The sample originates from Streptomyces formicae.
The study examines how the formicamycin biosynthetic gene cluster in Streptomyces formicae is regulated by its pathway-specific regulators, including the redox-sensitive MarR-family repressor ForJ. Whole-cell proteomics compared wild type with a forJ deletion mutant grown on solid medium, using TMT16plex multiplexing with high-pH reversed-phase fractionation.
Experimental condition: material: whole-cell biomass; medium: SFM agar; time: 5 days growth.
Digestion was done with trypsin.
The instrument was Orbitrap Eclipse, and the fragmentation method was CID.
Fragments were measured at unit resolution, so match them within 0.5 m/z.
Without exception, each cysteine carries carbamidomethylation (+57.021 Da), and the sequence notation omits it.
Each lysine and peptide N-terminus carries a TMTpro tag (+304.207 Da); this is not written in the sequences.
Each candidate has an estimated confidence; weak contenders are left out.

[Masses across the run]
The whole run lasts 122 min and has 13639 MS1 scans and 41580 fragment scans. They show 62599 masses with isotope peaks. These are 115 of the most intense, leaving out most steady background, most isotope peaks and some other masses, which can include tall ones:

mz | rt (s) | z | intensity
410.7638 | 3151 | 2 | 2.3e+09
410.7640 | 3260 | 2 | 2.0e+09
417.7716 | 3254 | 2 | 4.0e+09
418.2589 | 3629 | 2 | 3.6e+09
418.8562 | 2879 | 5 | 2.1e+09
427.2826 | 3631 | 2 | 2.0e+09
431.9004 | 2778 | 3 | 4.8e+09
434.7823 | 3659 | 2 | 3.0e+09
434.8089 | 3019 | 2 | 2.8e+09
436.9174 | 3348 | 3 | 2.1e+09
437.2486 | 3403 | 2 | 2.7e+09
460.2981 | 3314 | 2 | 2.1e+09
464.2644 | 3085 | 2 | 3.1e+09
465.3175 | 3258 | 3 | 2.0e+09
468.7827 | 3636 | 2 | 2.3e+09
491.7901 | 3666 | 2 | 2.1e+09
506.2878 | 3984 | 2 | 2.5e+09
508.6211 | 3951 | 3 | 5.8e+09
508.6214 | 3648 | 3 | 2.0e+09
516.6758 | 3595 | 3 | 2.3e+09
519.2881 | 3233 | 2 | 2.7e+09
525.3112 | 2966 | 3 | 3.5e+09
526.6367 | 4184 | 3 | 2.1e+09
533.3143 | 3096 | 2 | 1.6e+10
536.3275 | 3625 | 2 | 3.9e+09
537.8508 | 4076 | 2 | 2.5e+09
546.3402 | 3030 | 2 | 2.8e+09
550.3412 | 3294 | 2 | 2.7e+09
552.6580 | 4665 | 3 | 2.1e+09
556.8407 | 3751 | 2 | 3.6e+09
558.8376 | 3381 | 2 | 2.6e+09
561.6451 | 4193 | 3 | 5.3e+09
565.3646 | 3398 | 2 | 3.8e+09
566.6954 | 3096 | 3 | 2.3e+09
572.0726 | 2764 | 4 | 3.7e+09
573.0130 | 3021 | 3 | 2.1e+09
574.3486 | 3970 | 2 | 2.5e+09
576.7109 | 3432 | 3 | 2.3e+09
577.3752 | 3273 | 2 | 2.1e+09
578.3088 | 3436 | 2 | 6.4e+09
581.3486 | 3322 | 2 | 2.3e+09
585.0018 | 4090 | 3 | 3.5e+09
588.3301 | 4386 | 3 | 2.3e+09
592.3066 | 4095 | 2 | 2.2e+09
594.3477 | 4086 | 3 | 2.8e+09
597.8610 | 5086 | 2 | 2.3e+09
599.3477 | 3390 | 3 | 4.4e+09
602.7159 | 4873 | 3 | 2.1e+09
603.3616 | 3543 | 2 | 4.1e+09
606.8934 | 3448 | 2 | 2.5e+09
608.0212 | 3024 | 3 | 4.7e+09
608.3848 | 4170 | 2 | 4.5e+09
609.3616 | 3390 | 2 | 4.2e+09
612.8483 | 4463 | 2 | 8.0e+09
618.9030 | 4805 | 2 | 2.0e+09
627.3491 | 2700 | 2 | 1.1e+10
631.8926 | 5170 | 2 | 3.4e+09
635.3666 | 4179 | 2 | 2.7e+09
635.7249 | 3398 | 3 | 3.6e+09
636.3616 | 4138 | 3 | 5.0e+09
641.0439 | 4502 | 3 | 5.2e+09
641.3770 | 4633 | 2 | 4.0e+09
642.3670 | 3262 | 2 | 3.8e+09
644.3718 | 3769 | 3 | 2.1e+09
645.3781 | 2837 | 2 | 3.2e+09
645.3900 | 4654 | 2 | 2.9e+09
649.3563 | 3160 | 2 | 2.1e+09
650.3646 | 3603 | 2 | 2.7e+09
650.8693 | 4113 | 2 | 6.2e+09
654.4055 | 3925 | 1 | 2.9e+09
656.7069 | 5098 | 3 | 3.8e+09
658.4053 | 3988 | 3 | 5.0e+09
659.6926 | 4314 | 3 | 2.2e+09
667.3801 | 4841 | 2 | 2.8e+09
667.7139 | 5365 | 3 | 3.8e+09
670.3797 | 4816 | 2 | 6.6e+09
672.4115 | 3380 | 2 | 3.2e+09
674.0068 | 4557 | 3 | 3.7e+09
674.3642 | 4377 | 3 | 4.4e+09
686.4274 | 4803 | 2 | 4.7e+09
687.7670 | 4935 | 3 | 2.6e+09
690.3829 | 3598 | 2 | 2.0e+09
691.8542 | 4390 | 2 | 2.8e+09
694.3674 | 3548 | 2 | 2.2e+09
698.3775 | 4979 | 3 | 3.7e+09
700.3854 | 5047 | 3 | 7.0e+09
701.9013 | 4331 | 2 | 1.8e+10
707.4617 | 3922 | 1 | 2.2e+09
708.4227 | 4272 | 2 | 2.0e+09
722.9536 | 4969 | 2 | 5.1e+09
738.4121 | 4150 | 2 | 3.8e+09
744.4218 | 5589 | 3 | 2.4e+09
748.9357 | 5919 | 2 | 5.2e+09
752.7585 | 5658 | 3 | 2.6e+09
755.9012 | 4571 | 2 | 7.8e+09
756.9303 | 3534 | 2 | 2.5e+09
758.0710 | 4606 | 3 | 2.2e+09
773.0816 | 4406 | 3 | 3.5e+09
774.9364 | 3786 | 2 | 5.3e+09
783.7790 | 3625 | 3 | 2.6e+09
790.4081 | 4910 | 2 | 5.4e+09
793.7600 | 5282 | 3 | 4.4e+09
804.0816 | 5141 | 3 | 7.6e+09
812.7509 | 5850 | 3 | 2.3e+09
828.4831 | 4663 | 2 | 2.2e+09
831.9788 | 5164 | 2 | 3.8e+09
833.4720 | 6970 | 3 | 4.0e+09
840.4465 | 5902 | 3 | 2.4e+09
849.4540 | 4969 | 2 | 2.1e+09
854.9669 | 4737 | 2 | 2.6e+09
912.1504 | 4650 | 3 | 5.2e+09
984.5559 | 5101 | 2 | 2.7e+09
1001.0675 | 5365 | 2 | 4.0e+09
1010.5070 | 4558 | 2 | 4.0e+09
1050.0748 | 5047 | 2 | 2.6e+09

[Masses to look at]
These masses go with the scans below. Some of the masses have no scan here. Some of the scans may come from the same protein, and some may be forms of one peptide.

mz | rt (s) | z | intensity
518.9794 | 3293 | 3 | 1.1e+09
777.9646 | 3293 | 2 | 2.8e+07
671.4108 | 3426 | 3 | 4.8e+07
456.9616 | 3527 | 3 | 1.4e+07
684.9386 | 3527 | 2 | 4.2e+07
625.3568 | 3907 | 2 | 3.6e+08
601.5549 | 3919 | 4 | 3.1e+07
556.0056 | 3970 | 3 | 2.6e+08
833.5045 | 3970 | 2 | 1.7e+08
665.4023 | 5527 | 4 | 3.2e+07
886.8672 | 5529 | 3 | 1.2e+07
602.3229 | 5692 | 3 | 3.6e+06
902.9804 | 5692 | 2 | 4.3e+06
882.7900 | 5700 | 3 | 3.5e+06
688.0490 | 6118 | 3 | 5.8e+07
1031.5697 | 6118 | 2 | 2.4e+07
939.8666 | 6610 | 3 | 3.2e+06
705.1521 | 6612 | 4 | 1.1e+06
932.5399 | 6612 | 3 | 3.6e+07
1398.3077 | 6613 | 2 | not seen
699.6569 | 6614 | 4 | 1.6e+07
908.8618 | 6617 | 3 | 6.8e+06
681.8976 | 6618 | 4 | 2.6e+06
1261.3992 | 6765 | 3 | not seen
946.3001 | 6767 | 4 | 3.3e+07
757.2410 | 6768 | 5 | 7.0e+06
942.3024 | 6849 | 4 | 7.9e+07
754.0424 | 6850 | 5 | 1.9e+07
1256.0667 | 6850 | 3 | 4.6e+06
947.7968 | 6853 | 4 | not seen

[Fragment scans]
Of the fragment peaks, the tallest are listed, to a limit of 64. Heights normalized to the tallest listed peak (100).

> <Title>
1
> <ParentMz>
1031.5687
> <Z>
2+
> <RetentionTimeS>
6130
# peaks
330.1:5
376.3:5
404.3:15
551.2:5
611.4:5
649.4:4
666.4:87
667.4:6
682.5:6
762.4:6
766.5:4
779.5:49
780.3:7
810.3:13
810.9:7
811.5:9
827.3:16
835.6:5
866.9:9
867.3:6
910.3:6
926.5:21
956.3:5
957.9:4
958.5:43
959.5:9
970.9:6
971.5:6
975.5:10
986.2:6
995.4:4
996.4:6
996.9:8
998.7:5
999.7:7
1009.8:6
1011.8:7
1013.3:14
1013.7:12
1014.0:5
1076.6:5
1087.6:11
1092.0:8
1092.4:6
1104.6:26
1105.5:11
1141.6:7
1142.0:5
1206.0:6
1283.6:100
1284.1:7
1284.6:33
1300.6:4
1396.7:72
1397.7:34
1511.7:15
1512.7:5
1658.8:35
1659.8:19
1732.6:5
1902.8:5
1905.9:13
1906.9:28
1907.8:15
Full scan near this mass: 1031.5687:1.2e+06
Leading candidate: VFDLPVEPVLSAVCGR
Chance of being right: 0.99
Explained peaks: a1 376.3, b1 404.3, b2 551.2, b3 666.4, b3 M+1 667.4, y7 762.4, b4 779.5, b4 M+1 780.3, y9 958.5, y9 M+1 959.5, b6 975.5, a7 1076.6, y10 1087.6, b7 1104.6, b7 M+1 1105.5, y12 1283.6, b9 1300.6, y13 1396.7, y13 M+1 1397.7, y14 1511.7, y14 M+1 1512.7, y15 1658.8, y15 M+1 1659.8

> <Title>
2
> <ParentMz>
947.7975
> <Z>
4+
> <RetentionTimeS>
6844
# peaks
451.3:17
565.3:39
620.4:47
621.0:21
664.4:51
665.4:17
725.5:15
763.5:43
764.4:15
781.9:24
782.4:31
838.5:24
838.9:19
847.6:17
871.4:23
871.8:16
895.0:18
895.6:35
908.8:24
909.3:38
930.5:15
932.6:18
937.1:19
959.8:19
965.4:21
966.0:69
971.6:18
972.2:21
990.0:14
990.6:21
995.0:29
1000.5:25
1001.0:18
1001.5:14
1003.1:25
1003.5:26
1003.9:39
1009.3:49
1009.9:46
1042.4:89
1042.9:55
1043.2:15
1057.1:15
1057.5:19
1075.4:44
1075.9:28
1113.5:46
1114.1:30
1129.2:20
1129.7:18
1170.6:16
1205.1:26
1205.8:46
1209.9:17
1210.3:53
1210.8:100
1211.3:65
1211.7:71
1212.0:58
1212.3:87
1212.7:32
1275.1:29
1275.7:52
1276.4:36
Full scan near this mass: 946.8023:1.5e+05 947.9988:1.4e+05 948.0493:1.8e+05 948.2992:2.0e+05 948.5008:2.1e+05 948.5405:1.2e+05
Leading candidate: VMQSGKPLLIIAEDVEGEALSTLVVNK with a sodium ion in place of a proton (+21.982 Da); the site is not settled
Chance of being right: 0.90
Explained peaks: y1 451.3, y2 565.3, b6++ 620.4, y3 664.4, y3 M+1 665.4, b8++ 725.5, y4 763.5, y4 M+1 764.4, y12++ or b9++ 782.4, b10++ 838.5, b11++ 895.0, y15++ 965.4, b13++ or y22+++ 995.0, y16++ 1000.5, y24+++ 1042.9, y17++ 1057.5, y18++ 1114.1, y26+++ 1129.2, y19++ 1170.6, y21++ 1275.7

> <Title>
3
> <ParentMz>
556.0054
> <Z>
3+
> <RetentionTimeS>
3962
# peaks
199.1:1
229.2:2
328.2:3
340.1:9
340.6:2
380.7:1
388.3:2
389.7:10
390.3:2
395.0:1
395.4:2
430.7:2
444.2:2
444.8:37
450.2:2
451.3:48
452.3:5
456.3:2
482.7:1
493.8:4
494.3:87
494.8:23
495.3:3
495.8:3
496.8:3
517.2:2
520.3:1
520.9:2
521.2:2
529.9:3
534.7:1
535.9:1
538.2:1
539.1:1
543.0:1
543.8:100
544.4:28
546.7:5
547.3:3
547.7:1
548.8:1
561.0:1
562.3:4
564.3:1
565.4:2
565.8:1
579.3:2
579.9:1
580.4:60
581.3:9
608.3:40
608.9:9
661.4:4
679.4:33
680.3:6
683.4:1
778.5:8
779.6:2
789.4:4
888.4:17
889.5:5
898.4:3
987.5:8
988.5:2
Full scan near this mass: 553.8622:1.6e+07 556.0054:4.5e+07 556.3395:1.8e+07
Leading candidate: AGLEGGVVVEK
Chance of being right: 0.99
Explained peaks: y3++ 340.1, y4++ 389.7, b7++ 444.8, y1 451.3, y1 M+1 452.3, b8++ 494.3, b9++ 543.8, y2-H2O 562.3, y2 580.4, y2 M+1 581.3, b10++ 608.3, y3-H2O 661.4, y3 679.4, y3 M+1 680.3, y4 778.5, y4 M+1 779.6, b6 789.4, b7 888.4, b7 M+1 889.5, b8 987.5, b8 M+1 988.5

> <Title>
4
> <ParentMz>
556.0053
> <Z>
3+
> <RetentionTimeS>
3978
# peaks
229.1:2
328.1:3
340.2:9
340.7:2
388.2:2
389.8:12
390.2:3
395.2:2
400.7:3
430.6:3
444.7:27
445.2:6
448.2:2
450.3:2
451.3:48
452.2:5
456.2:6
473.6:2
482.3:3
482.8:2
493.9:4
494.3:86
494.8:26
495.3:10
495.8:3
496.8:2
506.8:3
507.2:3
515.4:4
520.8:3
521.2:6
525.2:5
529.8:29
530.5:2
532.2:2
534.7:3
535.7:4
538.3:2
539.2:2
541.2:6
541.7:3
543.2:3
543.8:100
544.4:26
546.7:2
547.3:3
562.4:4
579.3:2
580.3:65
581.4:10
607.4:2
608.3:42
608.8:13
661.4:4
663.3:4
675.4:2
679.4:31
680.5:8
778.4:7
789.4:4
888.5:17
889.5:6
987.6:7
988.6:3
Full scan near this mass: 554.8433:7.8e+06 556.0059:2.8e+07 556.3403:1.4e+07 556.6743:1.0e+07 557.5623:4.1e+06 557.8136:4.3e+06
The same precursor as scan 3 and at about the same time. The peaks in common include scan 3's b9++, b10++, y1, y2, y3, y3++, y4 and y4++.
Leading candidate: AGLEGGVVVEK
Chance of being right: 0.99
Explained peaks: y3++ 340.2, y4++ 389.8, b6++ 395.2, b7++ 444.7, y1 451.3, y1 M+1 452.2, b8++ 494.3, b9++ 543.8, y2-H2O 562.4, y2 580.3, y2 M+1 581.4, b10++ 608.3, y3-H2O 661.4, b4 675.4, y3 679.4, y3 M+1 680.5, y4 778.4, b6 789.4, b7 888.5, b7 M+1 889.5, b8 987.6, b8 M+1 988.6

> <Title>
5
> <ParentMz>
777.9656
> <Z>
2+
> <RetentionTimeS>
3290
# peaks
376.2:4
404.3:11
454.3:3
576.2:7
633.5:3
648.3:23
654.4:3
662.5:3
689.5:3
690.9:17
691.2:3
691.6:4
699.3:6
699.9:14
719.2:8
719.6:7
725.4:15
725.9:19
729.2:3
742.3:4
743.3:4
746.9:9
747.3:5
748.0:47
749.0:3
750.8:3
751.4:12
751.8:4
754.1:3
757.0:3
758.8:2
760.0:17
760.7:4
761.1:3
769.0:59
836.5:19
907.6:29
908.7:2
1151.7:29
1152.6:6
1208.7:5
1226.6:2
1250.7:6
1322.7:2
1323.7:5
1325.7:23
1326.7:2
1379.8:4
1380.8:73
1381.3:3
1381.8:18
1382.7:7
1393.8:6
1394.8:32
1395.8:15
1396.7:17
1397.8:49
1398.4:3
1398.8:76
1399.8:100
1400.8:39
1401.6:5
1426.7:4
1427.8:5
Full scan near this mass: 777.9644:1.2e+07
Leading candidate: VKAPGFGDR
Chance of being right: 0.99
Explained peaks: a1 376.2, b1 404.3, y6 648.3, b8++ 690.9, y7 719.2, precursor-H2O++ 769.0, b2 836.5, b3 907.6, b3 M+1 908.7, y8 1151.7, y8 M+1 1152.6, b6 1208.7, b8 1380.8

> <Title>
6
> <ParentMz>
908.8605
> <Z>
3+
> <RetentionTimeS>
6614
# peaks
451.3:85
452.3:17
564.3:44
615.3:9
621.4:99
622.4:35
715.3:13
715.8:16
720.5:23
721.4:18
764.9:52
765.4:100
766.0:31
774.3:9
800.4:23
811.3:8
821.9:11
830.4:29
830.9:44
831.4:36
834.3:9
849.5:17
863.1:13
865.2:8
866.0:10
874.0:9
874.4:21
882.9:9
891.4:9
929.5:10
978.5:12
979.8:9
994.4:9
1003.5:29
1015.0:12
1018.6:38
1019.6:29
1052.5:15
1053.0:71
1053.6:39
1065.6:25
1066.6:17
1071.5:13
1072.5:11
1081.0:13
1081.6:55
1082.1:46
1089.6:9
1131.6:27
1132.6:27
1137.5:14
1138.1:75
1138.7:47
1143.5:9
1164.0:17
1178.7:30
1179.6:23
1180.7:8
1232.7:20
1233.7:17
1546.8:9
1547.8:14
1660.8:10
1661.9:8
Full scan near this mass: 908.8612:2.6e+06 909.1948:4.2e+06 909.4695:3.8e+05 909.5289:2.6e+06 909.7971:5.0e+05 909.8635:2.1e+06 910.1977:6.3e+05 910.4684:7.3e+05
Leading candidate: MLGDIAILTGGTVISEEVGLK
Chance of being right: 0.99
Explained peaks: y1 451.3, y1 M+1 452.3, y2 564.3, y3 621.4, y3 M+1 622.4, y4 720.5, b13-H2O++ 764.9, b14++ 830.9, y5 849.5, b15-H2O++ 865.2, b15++ 874.4, b16-H2O++ 929.5, y6 978.5, b17++ 1003.5, b7 1018.6, b7 M+1 1019.6, b18++ 1053.0, y7 1065.6, y7 M+1 1066.6, b19++ 1081.6, b8 1131.6, b20++ 1138.1, y8 1178.7, y8 M+1 1179.6, b9 1232.7, b9 M+1 1233.7, b13 1546.8

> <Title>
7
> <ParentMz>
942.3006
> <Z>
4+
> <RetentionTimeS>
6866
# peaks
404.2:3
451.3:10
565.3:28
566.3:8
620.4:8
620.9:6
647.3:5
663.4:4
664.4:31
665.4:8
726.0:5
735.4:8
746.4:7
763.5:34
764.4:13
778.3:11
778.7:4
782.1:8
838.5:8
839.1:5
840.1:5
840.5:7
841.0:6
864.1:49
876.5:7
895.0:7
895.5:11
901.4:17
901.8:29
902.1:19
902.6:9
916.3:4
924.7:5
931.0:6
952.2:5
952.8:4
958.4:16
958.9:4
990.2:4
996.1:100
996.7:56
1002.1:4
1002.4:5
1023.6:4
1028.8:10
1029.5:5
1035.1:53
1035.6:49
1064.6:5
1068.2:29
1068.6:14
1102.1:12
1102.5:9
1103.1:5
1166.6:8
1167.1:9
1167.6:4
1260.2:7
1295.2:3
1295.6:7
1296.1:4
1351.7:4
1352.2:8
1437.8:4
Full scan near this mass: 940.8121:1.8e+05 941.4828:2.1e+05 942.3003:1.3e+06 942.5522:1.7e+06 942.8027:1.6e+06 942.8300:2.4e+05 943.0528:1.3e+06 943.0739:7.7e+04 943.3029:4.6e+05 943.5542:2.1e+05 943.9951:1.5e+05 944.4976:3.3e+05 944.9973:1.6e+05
Against scan 2, this peptide measures about 21.99 Da lighter. The peaks in common include that scan's b6++, b10++, y1, y2, y3 and y4. Shifted by that mass, divided by the ion's charge: scan 2's y24+++ to 1035.6.
Leading candidate: VMQSGKPLLIIAEDVEGEALSTLVVNK
Chance of being right: 0.99
Explained peaks: b1 404.2, y1 451.3, y2 565.3, y2 M+1 566.3, b6++ 620.4, y3-NH3 647.3, b3 663.4, y3 664.4, y3 M+1 665.4, y4-NH3 746.4, y4 763.5, y4 M+1 764.4, b9++ 782.1, b10++ 838.5, y5 876.5, b11++ 895.5, y24+++ 1035.6, y7 1064.6, b15++ 1102.1, b16++ 1167.1, b19++ 1295.2, b20++ 1351.7

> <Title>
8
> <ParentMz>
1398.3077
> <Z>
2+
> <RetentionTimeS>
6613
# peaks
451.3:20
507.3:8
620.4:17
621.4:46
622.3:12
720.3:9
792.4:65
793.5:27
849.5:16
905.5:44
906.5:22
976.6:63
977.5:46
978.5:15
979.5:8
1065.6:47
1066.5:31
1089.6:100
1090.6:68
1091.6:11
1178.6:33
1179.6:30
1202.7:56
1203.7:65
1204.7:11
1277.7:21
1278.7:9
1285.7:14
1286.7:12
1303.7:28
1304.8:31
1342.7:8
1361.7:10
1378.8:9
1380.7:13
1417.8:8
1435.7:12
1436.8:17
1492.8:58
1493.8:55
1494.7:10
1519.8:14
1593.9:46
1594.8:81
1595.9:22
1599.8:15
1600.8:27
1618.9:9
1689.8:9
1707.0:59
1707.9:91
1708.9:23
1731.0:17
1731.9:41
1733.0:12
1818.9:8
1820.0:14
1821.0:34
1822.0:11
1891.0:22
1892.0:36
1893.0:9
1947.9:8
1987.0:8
Against scan 6, the neutral mass is about 71.04 Da heavier. The peaks in common include scan 6's y1, y3, y4, y5, y7 and y8. Shifted by that mass: scan 6's b7 to 1089.6 (b8 here), b8 to 1202.7 (b9 here), b9 to 1303.7 (b10 here).
Leading candidate: AMLGDIAILTGGTVISEEVGLK
Chance of being right: 0.99
Explained peaks: y1 451.3, b2 507.3, b3 620.4, y3 621.4, y3 M+1 622.3, y4 720.3, b5 792.4, b5 M+1 793.5, y5 849.5, b6 905.5, b6 M+1 906.5, b7 976.6, b7 M+1 977.5, y7 1065.6, y7 M+1 1066.5, b8 1089.6, b8 M+1 1090.6, y8 1178.6, y8 M+1 1179.6, b9 1202.7, y9 1277.7, y9 M+1 1278.7, b10-H2O 1285.7, b10-H2O M+1 1286.7, b10 1303.7, b11-H2O 1342.7, y10-NH3 1361.7, y10 1378.8, y11 1435.7, y12 1492.8, y12 M+1 1493.8, y13 1593.9, y14 1707.0, b15 1731.0, y15 1820.0, y16 1891.0

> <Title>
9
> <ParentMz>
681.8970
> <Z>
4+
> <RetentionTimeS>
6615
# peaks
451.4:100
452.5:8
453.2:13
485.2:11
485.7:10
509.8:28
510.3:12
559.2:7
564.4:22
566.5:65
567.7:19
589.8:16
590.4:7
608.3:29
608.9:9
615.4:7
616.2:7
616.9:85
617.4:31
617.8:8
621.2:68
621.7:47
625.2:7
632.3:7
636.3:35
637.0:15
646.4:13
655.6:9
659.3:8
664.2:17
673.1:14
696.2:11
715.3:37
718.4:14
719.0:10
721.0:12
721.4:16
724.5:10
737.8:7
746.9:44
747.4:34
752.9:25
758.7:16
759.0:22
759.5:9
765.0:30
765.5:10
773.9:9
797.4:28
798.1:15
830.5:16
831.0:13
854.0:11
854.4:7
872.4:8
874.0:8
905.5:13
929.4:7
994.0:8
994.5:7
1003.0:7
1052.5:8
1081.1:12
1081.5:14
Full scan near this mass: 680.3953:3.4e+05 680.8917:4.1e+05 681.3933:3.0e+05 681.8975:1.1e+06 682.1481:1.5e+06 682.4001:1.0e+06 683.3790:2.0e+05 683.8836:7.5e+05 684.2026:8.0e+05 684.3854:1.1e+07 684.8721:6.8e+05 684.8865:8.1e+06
Same neutral mass as scan 6, in a different charge state and at about the same time. The peaks in common include scan 6's b14++, b15++, b19++, y1 and y2.
Leading candidate: MLGDIAILTGGTVISEEVGLK
Chance of being right: 0.99
Explained peaks: y1 451.4, y1 M+1 452.5, y2 564.4, b8++ 566.5, b9++ 616.9, b10-H2O++ 636.3, y11++ 718.4, b4 721.4, b12++ 724.5, y12++ 746.9, b13++ 773.9, y13++ 797.4, b14++ 830.5, y14++ 854.0, b15++ 874.0, b6 905.5, b19++ 1081.1

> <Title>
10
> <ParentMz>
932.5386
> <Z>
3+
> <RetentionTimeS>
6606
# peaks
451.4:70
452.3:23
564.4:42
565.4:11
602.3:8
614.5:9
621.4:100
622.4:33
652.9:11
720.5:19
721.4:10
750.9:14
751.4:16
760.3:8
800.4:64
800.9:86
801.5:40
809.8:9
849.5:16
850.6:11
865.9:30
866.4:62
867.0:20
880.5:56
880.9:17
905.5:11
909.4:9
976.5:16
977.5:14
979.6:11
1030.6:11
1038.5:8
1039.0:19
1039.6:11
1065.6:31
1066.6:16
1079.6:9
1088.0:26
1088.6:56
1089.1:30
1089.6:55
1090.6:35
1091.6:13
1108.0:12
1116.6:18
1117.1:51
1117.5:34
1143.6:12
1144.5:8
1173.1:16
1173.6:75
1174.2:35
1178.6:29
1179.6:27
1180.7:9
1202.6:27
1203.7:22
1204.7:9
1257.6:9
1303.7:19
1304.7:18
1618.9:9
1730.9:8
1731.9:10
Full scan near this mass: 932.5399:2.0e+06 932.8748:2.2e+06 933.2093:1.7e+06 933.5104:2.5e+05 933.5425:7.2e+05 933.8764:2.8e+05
The same neutral mass as scan 8, at another charge and at about the same time. The peaks in common include scan 8's b10, b15, y1, y3, y4, y5, y7 and y8.
Leading candidate: AMLGDIAILTGGTVISEEVGLK
Chance of being right: 0.99
Explained peaks: y1 451.4, y1 M+1 452.3, y2 564.4, y2 M+1 565.4, b3-H2O 602.3, y3 621.4, y3 M+1 622.4, y4 720.5, y4 M+1 721.4, b13-H2O++ 750.9, b13++ 760.3, b14-H2O++ 800.4, b14++ 809.8, y5 849.5, y5 M+1 850.6, b15++ 866.4, b6 905.5, b16++ 909.4, b7 976.5, b18++ 1039.0, y7 1065.6, y7 M+1 1066.6, b19++ 1088.0, y19++ 1089.1, b20++ 1117.1, b21++ 1173.6, y8 1178.6, y8 M+1 1179.6, b9 1202.6, b9 M+1 1203.7, b10 1303.7, b10 M+1 1304.7, b15 1730.9, b15 M+1 1731.9

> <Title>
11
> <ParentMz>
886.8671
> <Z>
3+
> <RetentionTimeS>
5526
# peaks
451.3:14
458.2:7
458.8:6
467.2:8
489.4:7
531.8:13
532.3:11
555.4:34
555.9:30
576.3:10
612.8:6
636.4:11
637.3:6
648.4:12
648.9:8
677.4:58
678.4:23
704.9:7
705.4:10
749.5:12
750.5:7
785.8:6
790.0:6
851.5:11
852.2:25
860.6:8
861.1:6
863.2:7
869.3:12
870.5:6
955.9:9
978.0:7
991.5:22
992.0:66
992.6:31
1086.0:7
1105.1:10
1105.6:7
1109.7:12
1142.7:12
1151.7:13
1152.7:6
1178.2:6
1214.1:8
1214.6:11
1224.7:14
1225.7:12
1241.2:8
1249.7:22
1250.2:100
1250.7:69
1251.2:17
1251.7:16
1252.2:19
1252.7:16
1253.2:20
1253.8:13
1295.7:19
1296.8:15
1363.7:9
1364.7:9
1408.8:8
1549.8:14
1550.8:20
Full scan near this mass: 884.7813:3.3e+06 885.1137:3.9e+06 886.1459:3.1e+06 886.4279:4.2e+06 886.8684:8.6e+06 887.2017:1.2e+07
Leading candidate: ALFLTTEAVIADKPEK
Chance of being right: 0.99
Explained peaks: y1 451.3, b2 489.4, y4++ 555.4, b8++ 576.3, y5++ 612.8, b3 636.4, y6++ 648.4, y3 677.4, y3 M+1 678.4, y7++ 704.9, b4 749.5, b4 M+1 750.5, y9++ 790.0, y12++ 955.9, b13++ 992.0, b15++ 1105.1, y4 1109.7, b8 1151.7, b8 M+1 1152.7, y5 1224.7, y5 M+1 1225.7, b9 1250.7, y6 1295.7, y6 M+1 1296.8, b10 1363.7, b10 M+1 1364.7, y7 1408.8, b12 1549.8

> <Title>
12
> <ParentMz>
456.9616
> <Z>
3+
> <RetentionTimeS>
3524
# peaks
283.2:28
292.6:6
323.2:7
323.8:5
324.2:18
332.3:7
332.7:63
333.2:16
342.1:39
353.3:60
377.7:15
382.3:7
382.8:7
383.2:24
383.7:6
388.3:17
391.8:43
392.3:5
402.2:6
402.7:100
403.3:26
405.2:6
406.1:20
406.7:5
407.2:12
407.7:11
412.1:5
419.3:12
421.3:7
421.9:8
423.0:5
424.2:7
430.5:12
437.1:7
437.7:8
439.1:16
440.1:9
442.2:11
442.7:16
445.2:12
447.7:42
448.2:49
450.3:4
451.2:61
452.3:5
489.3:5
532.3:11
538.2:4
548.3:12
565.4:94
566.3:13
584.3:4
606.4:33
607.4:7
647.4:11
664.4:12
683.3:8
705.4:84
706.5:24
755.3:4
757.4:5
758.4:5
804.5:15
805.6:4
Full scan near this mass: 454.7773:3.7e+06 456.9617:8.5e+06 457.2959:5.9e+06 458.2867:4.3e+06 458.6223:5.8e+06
Leading candidate: STLVVNK
Chance of being right: 0.99
Explained peaks: y2++ 283.2, y3++ 332.7, b4++ 353.3, y4++ 382.3, b1 392.3, b5++ 402.7, y5++ 439.1, y6++ 489.3, y2-NH3 548.3, y2 565.4, y2 M+1 566.3, b3 606.4, b3 M+1 607.4, y3-NH3 647.4, y3 664.4, b4 705.4, b4 M+1 706.5, b5 804.5, b5 M+1 805.6

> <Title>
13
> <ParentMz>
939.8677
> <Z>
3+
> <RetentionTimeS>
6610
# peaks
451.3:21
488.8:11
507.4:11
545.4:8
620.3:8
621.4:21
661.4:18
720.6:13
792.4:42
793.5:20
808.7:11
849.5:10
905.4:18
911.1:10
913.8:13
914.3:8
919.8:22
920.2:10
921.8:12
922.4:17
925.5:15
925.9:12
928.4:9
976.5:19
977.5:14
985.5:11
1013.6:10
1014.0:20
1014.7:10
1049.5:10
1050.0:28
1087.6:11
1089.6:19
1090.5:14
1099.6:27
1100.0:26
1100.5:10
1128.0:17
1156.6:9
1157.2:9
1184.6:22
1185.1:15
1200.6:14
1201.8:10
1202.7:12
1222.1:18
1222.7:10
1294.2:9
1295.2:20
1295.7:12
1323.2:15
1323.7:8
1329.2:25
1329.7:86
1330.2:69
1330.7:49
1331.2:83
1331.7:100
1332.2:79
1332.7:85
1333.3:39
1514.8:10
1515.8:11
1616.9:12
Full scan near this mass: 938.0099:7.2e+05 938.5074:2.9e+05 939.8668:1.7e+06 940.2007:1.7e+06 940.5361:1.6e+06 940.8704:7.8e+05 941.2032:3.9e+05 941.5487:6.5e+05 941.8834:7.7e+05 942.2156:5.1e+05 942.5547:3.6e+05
Against scan 8, this peptide measures about 21.98 Da heavier. Shared peaks include that scan's b6, b7, b8, b9, y1, y3, y4 and y5. Shifted by that mass: scan 8's y7 to 1087.6, y8 to 1200.6, y12 to 1514.8.
Leading candidate: AMLGDIAILTGGTVISEEVGLK and a sodium ion in place of a proton (+21.982 Da), position not fixed by the fragments
Chance of being right: 0.90
Explained peaks: y1 451.3, b2 507.4, b3 620.3, y3 621.4, y4 720.6, b5 792.4, b5 M+1 793.5, y13++ 808.7, y5 849.5, b6 905.4, y15++ 921.8, b7 976.5, b7 M+1 977.5, b17++ 985.5, y17++ 1014.0, b18++ 1050.0, y7 1087.6, b8 1089.6, b8 M+1 1090.5, y19++ or b19++ 1099.6, b20++ 1128.0, y20++ 1156.6, b21++ or b9-H2O 1184.6, y8 1200.6, y8 M+1 1201.8, b9 1202.7, y21++ 1222.1, y12 1514.8, y12 M+1 1515.8

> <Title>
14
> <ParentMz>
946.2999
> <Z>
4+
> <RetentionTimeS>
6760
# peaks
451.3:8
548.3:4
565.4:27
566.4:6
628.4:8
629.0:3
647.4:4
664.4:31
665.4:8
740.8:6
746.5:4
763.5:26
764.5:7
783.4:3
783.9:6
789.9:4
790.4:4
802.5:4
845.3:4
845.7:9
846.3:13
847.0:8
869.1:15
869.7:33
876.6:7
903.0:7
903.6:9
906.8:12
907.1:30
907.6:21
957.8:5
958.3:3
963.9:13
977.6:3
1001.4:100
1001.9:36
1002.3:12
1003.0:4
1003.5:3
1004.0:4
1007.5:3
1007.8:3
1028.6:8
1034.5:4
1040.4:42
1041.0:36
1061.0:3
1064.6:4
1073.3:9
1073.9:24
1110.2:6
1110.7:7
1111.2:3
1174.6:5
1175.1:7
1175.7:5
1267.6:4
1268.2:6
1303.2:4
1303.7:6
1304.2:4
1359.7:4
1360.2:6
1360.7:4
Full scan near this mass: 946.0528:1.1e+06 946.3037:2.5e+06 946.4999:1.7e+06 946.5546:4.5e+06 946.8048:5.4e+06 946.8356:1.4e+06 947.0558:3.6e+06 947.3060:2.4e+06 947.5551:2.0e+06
Relative to scan 7, this peptide measures about 16.00 Da heavier. Shared peaks include that scan's y1, y2, y3, y4, y5 and y7. Shifted by that mass, divided by the ion's charge: scan 7's b15++ to 1110.2, b19++ to 1303.2.
Leading candidate: VM[+15.9949]QSGKPLLIIAEDVEGEALSTLVVNK
Chance of being right: 0.99
Explained peaks: y1 451.3, y2-NH3 548.3, y2 565.4, y2 M+1 566.4, y3-NH3 647.4, y3 664.4, y3 M+1 665.4, y4-NH3 746.5, y4 763.5, y4 M+1 764.5, y5 876.6, y6 977.6, y7 1064.6, b15++ 1110.2, b19++ 1303.2

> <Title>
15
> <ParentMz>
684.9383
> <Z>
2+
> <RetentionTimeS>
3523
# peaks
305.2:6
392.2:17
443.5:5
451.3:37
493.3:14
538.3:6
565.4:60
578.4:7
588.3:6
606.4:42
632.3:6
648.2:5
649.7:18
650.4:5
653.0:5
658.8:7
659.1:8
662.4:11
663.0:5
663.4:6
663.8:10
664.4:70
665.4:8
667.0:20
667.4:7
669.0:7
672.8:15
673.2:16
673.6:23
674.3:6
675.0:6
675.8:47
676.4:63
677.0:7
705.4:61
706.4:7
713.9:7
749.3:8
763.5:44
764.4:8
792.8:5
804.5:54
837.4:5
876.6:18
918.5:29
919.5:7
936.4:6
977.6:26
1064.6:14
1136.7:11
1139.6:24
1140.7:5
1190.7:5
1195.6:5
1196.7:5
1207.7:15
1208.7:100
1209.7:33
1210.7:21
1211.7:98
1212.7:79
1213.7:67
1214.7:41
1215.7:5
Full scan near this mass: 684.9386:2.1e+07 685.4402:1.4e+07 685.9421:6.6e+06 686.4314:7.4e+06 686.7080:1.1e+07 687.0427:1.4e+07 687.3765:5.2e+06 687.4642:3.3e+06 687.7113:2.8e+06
Same neutral mass as scan 12, at another charge and at about the same time. Shared peaks include that scan's b1, b3, b4, b5, y2 and y3.
Leading candidate: STLVVNK
Chance of being right: 0.99
Explained peaks: b1 392.2, y1 451.3, b2 493.3, y2 565.4, a3 578.4, b3-H2O 588.3, b3 606.4, y3 664.4, y3 M+1 665.4, precursor-H2O++ 675.8, b4 705.4, b4 M+1 706.4, y4 763.5, y4 M+1 764.4, b5 804.5, y5 876.6, b6 918.5, b6 M+1 919.5, y6 977.6

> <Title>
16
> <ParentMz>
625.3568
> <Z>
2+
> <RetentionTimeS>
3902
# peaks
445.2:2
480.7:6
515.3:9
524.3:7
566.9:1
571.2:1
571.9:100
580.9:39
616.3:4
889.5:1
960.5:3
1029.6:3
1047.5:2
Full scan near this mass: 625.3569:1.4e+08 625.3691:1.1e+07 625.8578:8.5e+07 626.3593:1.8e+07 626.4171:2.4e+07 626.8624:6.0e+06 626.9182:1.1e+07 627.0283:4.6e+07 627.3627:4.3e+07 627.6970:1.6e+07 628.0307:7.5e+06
Leading candidate: SALQNAASIA
Chance of being right: 0.90
Explained peaks: b2-H2O 445.2, precursor-H2O++ 616.3, b6 889.5, b7 960.5, b8-H2O 1029.6, b8 1047.5

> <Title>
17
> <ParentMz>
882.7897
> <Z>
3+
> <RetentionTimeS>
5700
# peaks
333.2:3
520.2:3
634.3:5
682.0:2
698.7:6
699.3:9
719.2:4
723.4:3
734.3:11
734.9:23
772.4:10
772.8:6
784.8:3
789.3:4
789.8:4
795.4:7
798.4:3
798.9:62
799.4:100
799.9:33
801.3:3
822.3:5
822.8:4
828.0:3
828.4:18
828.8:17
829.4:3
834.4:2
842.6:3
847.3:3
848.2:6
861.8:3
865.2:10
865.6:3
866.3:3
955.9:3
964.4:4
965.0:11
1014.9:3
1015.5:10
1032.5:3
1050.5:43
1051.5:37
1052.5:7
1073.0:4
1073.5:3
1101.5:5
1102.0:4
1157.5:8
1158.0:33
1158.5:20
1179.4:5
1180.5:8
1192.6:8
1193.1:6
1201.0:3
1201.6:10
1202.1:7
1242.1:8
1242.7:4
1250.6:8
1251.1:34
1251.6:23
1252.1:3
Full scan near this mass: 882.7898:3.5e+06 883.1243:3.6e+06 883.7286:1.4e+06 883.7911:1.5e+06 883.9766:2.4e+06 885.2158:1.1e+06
Leading candidate: DLLHAIATGAEAEPSFTDGLSVQ
Chance of being right: 0.99
Explained peaks: y3 333.2, b11++ 699.3, b12++ 734.3, b13++ 799.4, b17++ 1015.5, y10-H2O 1032.5, y10 1050.5, b20++ 1158.0, b21-H2O++ or b21-NH3++ 1192.6, b21++ 1201.6, y12 1250.6, b22++ 1251.1

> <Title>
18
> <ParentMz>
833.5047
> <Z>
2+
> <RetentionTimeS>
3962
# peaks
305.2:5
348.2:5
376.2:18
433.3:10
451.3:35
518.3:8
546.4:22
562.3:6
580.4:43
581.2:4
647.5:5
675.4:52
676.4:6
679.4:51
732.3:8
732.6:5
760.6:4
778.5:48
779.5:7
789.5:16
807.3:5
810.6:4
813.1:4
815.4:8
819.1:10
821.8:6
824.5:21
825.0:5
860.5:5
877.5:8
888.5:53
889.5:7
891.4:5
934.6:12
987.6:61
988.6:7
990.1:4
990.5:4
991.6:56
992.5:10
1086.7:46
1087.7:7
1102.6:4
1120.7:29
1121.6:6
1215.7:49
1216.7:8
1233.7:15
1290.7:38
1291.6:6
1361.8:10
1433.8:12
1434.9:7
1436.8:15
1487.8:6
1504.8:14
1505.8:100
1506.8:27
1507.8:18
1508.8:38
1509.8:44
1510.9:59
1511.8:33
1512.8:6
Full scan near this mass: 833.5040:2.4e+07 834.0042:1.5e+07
The same neutral mass as scan 3, in a different charge state and at about the same time. Recurring here: that scan's b6, b7, b8, y1, y2, y3 and y4.
Leading candidate: AGLEGGVVVEK
Chance of being right: 0.99
Explained peaks: a1 348.2, b1 376.2, b2 433.3, y1 451.3, a3 518.3, b3 546.4, y2-H2O 562.3, y2 580.4, y2 M+1 581.2, a4 647.5, b4 675.4, b4 M+1 676.4, y3 679.4, b5 732.3, y4-H2O 760.6, y4 778.5, y4 M+1 779.5, b6 789.5, precursor-H2O++ 824.5, y5 877.5, b7 888.5, b7 M+1 889.5, y6 934.6, b8 987.6, b8 M+1 988.6, y7 991.6, y7 M+1 992.5, b9 1086.7, b9 M+1 1087.7, y8-H2O 1102.6, y8 1120.7, y8 M+1 1121.6, b10 1215.7, y9 1233.7, y10 1290.7, y10 M+1 1291.6

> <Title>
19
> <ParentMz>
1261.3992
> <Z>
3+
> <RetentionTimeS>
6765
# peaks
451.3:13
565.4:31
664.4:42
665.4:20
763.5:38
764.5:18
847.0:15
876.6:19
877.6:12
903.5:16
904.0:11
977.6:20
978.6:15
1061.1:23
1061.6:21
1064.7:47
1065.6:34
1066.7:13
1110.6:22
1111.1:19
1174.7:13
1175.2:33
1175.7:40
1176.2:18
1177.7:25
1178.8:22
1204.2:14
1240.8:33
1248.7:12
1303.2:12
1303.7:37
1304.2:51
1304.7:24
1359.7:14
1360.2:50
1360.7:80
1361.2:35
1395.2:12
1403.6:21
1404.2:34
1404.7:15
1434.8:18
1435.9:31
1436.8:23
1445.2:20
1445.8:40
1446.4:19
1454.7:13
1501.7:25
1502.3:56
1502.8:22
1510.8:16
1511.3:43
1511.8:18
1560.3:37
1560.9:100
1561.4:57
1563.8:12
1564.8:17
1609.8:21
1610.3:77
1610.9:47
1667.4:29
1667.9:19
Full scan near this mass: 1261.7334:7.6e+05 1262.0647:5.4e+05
The same neutral mass as scan 14, at another charge and at about the same time. Recurring here: scan 14's b19++, y1, y2, y3, y4, y5, y6 and y7.
Leading candidate: VM[+15.9949]QSGKPLLIIAEDVEGEALSTLVVNK
Chance of being right: 0.99
Explained peaks: y1 451.3, y2 565.4, y3 664.4, y3 M+1 665.4, y4 763.5, y4 M+1 764.5, b10++ 847.0, y5 876.6, y5 M+1 877.6, b11++ 903.5, y6 977.6, y6 M+1 978.6, b14++ 1061.1, y7 1064.7, y7 M+1 1065.6, b15++ 1110.6, b16++ 1174.7, y8 1177.7, y8 M+1 1178.8, y9 1248.7, b19++ 1303.7, b20++ 1360.2, b21++ 1403.6, y11 1434.8, b23++ 1510.8, b24++ 1560.3, b9-H2O 1560.9, y12 1563.8, b25++ 1609.8

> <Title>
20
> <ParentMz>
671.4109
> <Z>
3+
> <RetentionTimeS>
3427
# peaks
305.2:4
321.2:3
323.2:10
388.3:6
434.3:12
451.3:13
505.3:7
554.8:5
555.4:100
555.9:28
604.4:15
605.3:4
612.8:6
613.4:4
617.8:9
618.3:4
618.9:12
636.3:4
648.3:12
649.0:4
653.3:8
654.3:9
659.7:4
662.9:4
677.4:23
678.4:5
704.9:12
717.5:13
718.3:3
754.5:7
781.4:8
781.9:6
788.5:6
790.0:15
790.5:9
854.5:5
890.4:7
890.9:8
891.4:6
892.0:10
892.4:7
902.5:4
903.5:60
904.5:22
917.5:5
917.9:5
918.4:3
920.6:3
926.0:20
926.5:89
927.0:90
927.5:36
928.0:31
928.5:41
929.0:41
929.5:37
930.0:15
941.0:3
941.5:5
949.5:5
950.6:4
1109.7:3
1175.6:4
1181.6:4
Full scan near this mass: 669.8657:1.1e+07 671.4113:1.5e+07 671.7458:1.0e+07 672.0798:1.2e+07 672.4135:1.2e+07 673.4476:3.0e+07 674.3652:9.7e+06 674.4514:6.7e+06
Compared with scan 11, the neutral mass is about 646.37 Da lighter. Shared peaks include scan 11's y1, y3, y4, y4++, y5++, y6++, y7++ and y9++. Moved by the same mass: scan 11's b8 to 505.3 (b2 here), b9 to 604.4 (b3 here), b10 to 717.5 (b4 here), b12 to 903.5 (b6 here).
Leading candidate: EAVIADKPEK
Chance of being right: 0.99
Explained peaks: b1 434.3, y1 451.3, b2 505.3, y4++ 555.4, b3 604.4, b3 M+1 605.3, y5++ 612.8, y6++ 648.3, y3 677.4, y3 M+1 678.4, y7++ 704.9, b4 717.5, b4 M+1 718.3, y8++ 754.5, b5 788.5, y9++ 790.0, b6 903.5, b6 M+1 904.5, y4 1109.7

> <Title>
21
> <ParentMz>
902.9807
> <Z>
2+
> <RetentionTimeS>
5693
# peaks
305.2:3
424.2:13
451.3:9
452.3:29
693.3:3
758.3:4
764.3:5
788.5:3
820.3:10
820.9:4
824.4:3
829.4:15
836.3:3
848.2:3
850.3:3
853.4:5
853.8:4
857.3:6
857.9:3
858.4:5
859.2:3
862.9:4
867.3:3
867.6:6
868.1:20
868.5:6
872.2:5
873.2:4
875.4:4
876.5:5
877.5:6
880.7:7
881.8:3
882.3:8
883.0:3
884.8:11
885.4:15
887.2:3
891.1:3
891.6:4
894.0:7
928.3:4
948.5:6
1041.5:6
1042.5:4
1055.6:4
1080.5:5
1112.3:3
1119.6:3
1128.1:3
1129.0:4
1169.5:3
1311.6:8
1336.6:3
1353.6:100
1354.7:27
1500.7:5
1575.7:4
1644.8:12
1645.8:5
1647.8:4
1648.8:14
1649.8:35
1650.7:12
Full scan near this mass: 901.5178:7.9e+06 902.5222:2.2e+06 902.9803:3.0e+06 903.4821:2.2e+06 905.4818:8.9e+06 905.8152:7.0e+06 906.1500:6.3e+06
Leading candidate: FPSGALASFEATRF
Chance of being right: 0.99
Explained peaks: a1 424.2, b1 452.3, b4 693.3, b5 764.3, b13++ 820.3, y7 857.3, b6 877.5, precursor-H2O++ 894.0, y8 928.3, b7 948.5, y9 1041.5, y9 M+1 1042.5, y11 1169.5, b10 1311.6, y13-NH3 1336.6, y13 1353.6, y13 M+1 1354.7

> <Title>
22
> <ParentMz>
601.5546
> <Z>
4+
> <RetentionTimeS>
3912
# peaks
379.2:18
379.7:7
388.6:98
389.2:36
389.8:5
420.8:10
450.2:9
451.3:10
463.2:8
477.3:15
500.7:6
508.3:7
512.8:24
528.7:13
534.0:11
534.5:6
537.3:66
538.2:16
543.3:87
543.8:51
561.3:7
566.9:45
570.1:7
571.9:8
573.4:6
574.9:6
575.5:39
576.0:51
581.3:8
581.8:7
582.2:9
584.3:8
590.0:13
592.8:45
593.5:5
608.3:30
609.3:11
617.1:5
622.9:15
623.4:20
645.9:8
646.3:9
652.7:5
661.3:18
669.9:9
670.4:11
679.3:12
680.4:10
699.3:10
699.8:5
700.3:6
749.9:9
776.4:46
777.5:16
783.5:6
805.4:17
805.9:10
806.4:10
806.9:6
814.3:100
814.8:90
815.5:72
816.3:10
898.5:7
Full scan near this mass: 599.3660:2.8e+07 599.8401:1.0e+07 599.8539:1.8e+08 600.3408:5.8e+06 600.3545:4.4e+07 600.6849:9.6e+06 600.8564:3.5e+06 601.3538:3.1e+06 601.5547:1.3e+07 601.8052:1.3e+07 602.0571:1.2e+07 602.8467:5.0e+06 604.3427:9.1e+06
Leading candidate: LNELSFHDHTEPAASAGFR
Chance of being right: 0.99
Explained peaks: y3 379.2, y4 450.2, y5 537.3, y5 M+1 538.2, b7++ 573.4, y6 608.3, y6 M+1 609.3, b3 or y7-H2O 661.3, y7 679.3, b9++ 699.3, b10++ 749.9, y8 776.4, y8 M+1 777.5, b11-H2O++ 805.4, b11++ 814.3, b13++ 898.5

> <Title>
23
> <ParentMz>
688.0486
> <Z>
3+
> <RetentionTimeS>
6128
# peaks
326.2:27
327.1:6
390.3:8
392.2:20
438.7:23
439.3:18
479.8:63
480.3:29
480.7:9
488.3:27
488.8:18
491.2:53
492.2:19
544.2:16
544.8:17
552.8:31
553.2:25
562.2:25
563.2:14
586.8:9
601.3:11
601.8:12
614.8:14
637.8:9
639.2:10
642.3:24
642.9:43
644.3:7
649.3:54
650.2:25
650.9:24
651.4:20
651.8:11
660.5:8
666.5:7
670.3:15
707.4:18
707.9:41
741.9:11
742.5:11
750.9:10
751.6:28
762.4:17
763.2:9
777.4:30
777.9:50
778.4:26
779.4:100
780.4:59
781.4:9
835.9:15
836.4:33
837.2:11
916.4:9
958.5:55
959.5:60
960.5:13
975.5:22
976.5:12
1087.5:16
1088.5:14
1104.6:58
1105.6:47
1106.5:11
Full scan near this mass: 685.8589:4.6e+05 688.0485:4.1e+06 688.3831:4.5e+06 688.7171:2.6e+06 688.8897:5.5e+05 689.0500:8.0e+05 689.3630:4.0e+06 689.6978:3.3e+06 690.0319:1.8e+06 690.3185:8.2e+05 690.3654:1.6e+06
The same neutral mass as scan 1, at another charge and at about the same time. Recurring here: that scan's b3, b4, b6, b7, y7, y9 and y10.
Leading candidate: VFDLPVEPVLSAVCGR
Chance of being right: 0.99
Explained peaks: y3 392.2, y9++ 479.8, y4 491.2, y4 M+1 492.2, y10++ or y5-H2O 544.2, y5 562.2, b8++ 601.3, y6 649.3, y6 M+1 650.2, b9++ 650.9, b3 666.5, b10++ 707.9, b11-H2O++ 741.9, b11++ 750.9, y7 762.4, b12-H2O++ 777.4, b4 779.4, b4 M+1 780.4, b13++ 836.4, y9 958.5, b6 975.5, b6 M+1 976.5, y10 1087.5, b7 1104.6, b7 M+1 1105.6

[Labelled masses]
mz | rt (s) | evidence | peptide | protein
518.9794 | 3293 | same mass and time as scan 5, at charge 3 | VKAPGFGDR | groEL
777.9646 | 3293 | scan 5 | VKAPGFGDR | groEL
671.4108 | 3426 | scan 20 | EAVIADKPEK | groEL
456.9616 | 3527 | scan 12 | STLVVNK | groEL
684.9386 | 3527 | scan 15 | STLVVNK | groEL
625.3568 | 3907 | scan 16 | SALQNAASIA | groEL
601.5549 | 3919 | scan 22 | LNELSFHDHTEPAASAGFR | Oxidoreductase (A0A291QK96)
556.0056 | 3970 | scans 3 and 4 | AGLEGGVVVEK | groEL
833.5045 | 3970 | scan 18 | AGLEGGVVVEK | groEL
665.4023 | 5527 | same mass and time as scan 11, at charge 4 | ALFLTTEAVIADKPEK | groEL
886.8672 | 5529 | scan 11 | ALFLTTEAVIADKPEK | groEL
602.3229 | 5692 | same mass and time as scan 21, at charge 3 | FPSGALASFEATRF | Oxidoreductase (A0A291QK96)
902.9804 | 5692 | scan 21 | FPSGALASFEATRF | Oxidoreductase (A0A291QK96)
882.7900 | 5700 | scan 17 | DLLHAIATGAEAEPSFTDGLSVQ | Oxidoreductase (A0A291QK96)
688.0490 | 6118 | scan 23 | VFDLPVEPVLSAVCGR | Oxidoreductase (A0A291QK96)
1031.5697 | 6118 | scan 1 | VFDLPVEPVLSAVCGR | Oxidoreductase (A0A291QK96)
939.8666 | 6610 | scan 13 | AMLGDIAILTGGTVISEEVGLK plus a sodium ion in place of a proton (+21.982 Da), site not determined | groEL
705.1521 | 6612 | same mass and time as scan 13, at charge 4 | AMLGDIAILTGGTVISEEVGLK and a sodium ion in place of a proton (+21.982 Da), position not fixed by the fragments | groEL
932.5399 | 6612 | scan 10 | AMLGDIAILTGGTVISEEVGLK | groEL
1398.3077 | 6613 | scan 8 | AMLGDIAILTGGTVISEEVGLK | groEL
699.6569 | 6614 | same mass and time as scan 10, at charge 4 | AMLGDIAILTGGTVISEEVGLK | groEL
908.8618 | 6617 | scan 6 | MLGDIAILTGGTVISEEVGLK | groEL
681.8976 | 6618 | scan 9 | MLGDIAILTGGTVISEEVGLK | groEL
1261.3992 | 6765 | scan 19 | VM[+15.9949]QSGKPLLIIAEDVEGEALSTLVVNK | groEL
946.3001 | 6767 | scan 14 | VM[+15.9949]QSGKPLLIIAEDVEGEALSTLVVNK | groEL
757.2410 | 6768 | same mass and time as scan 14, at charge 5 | VM[+15.9949]QSGKPLLIIAEDVEGEALSTLVVNK | groEL
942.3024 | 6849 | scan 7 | VMQSGKPLLIIAEDVEGEALSTLVVNK | groEL
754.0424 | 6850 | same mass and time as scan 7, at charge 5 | VMQSGKPLLIIAEDVEGEALSTLVVNK | groEL
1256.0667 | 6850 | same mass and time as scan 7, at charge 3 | VMQSGKPLLIIAEDVEGEALSTLVVNK | groEL
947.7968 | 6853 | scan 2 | VMQSGKPLLIIAEDVEGEALSTLVVNK, carrying a sodium ion in place of a proton (+21.982 Da) at an undetermined site | groEL

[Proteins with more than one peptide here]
- Scans 1, 17, 21, 22 and 23: 4 peptides of Oxidoreductase (KY5_6929, A0A291QK96). These scans cover residues 37-52, 274-287, 313-331 and 365-387 of its 408 residues.
- Scans 2, 3, 4, 5, 6, 7, 8, 9, 10, 11, 12, 13, 14, 15, 16, 18, 19 and 20: 9 peptides of Chaperonin GroEL (groEL, A0A291QB28). These scans cover residues 238-264, 274-282, 285-306, 455-465 and 499-524 of its 541 residues.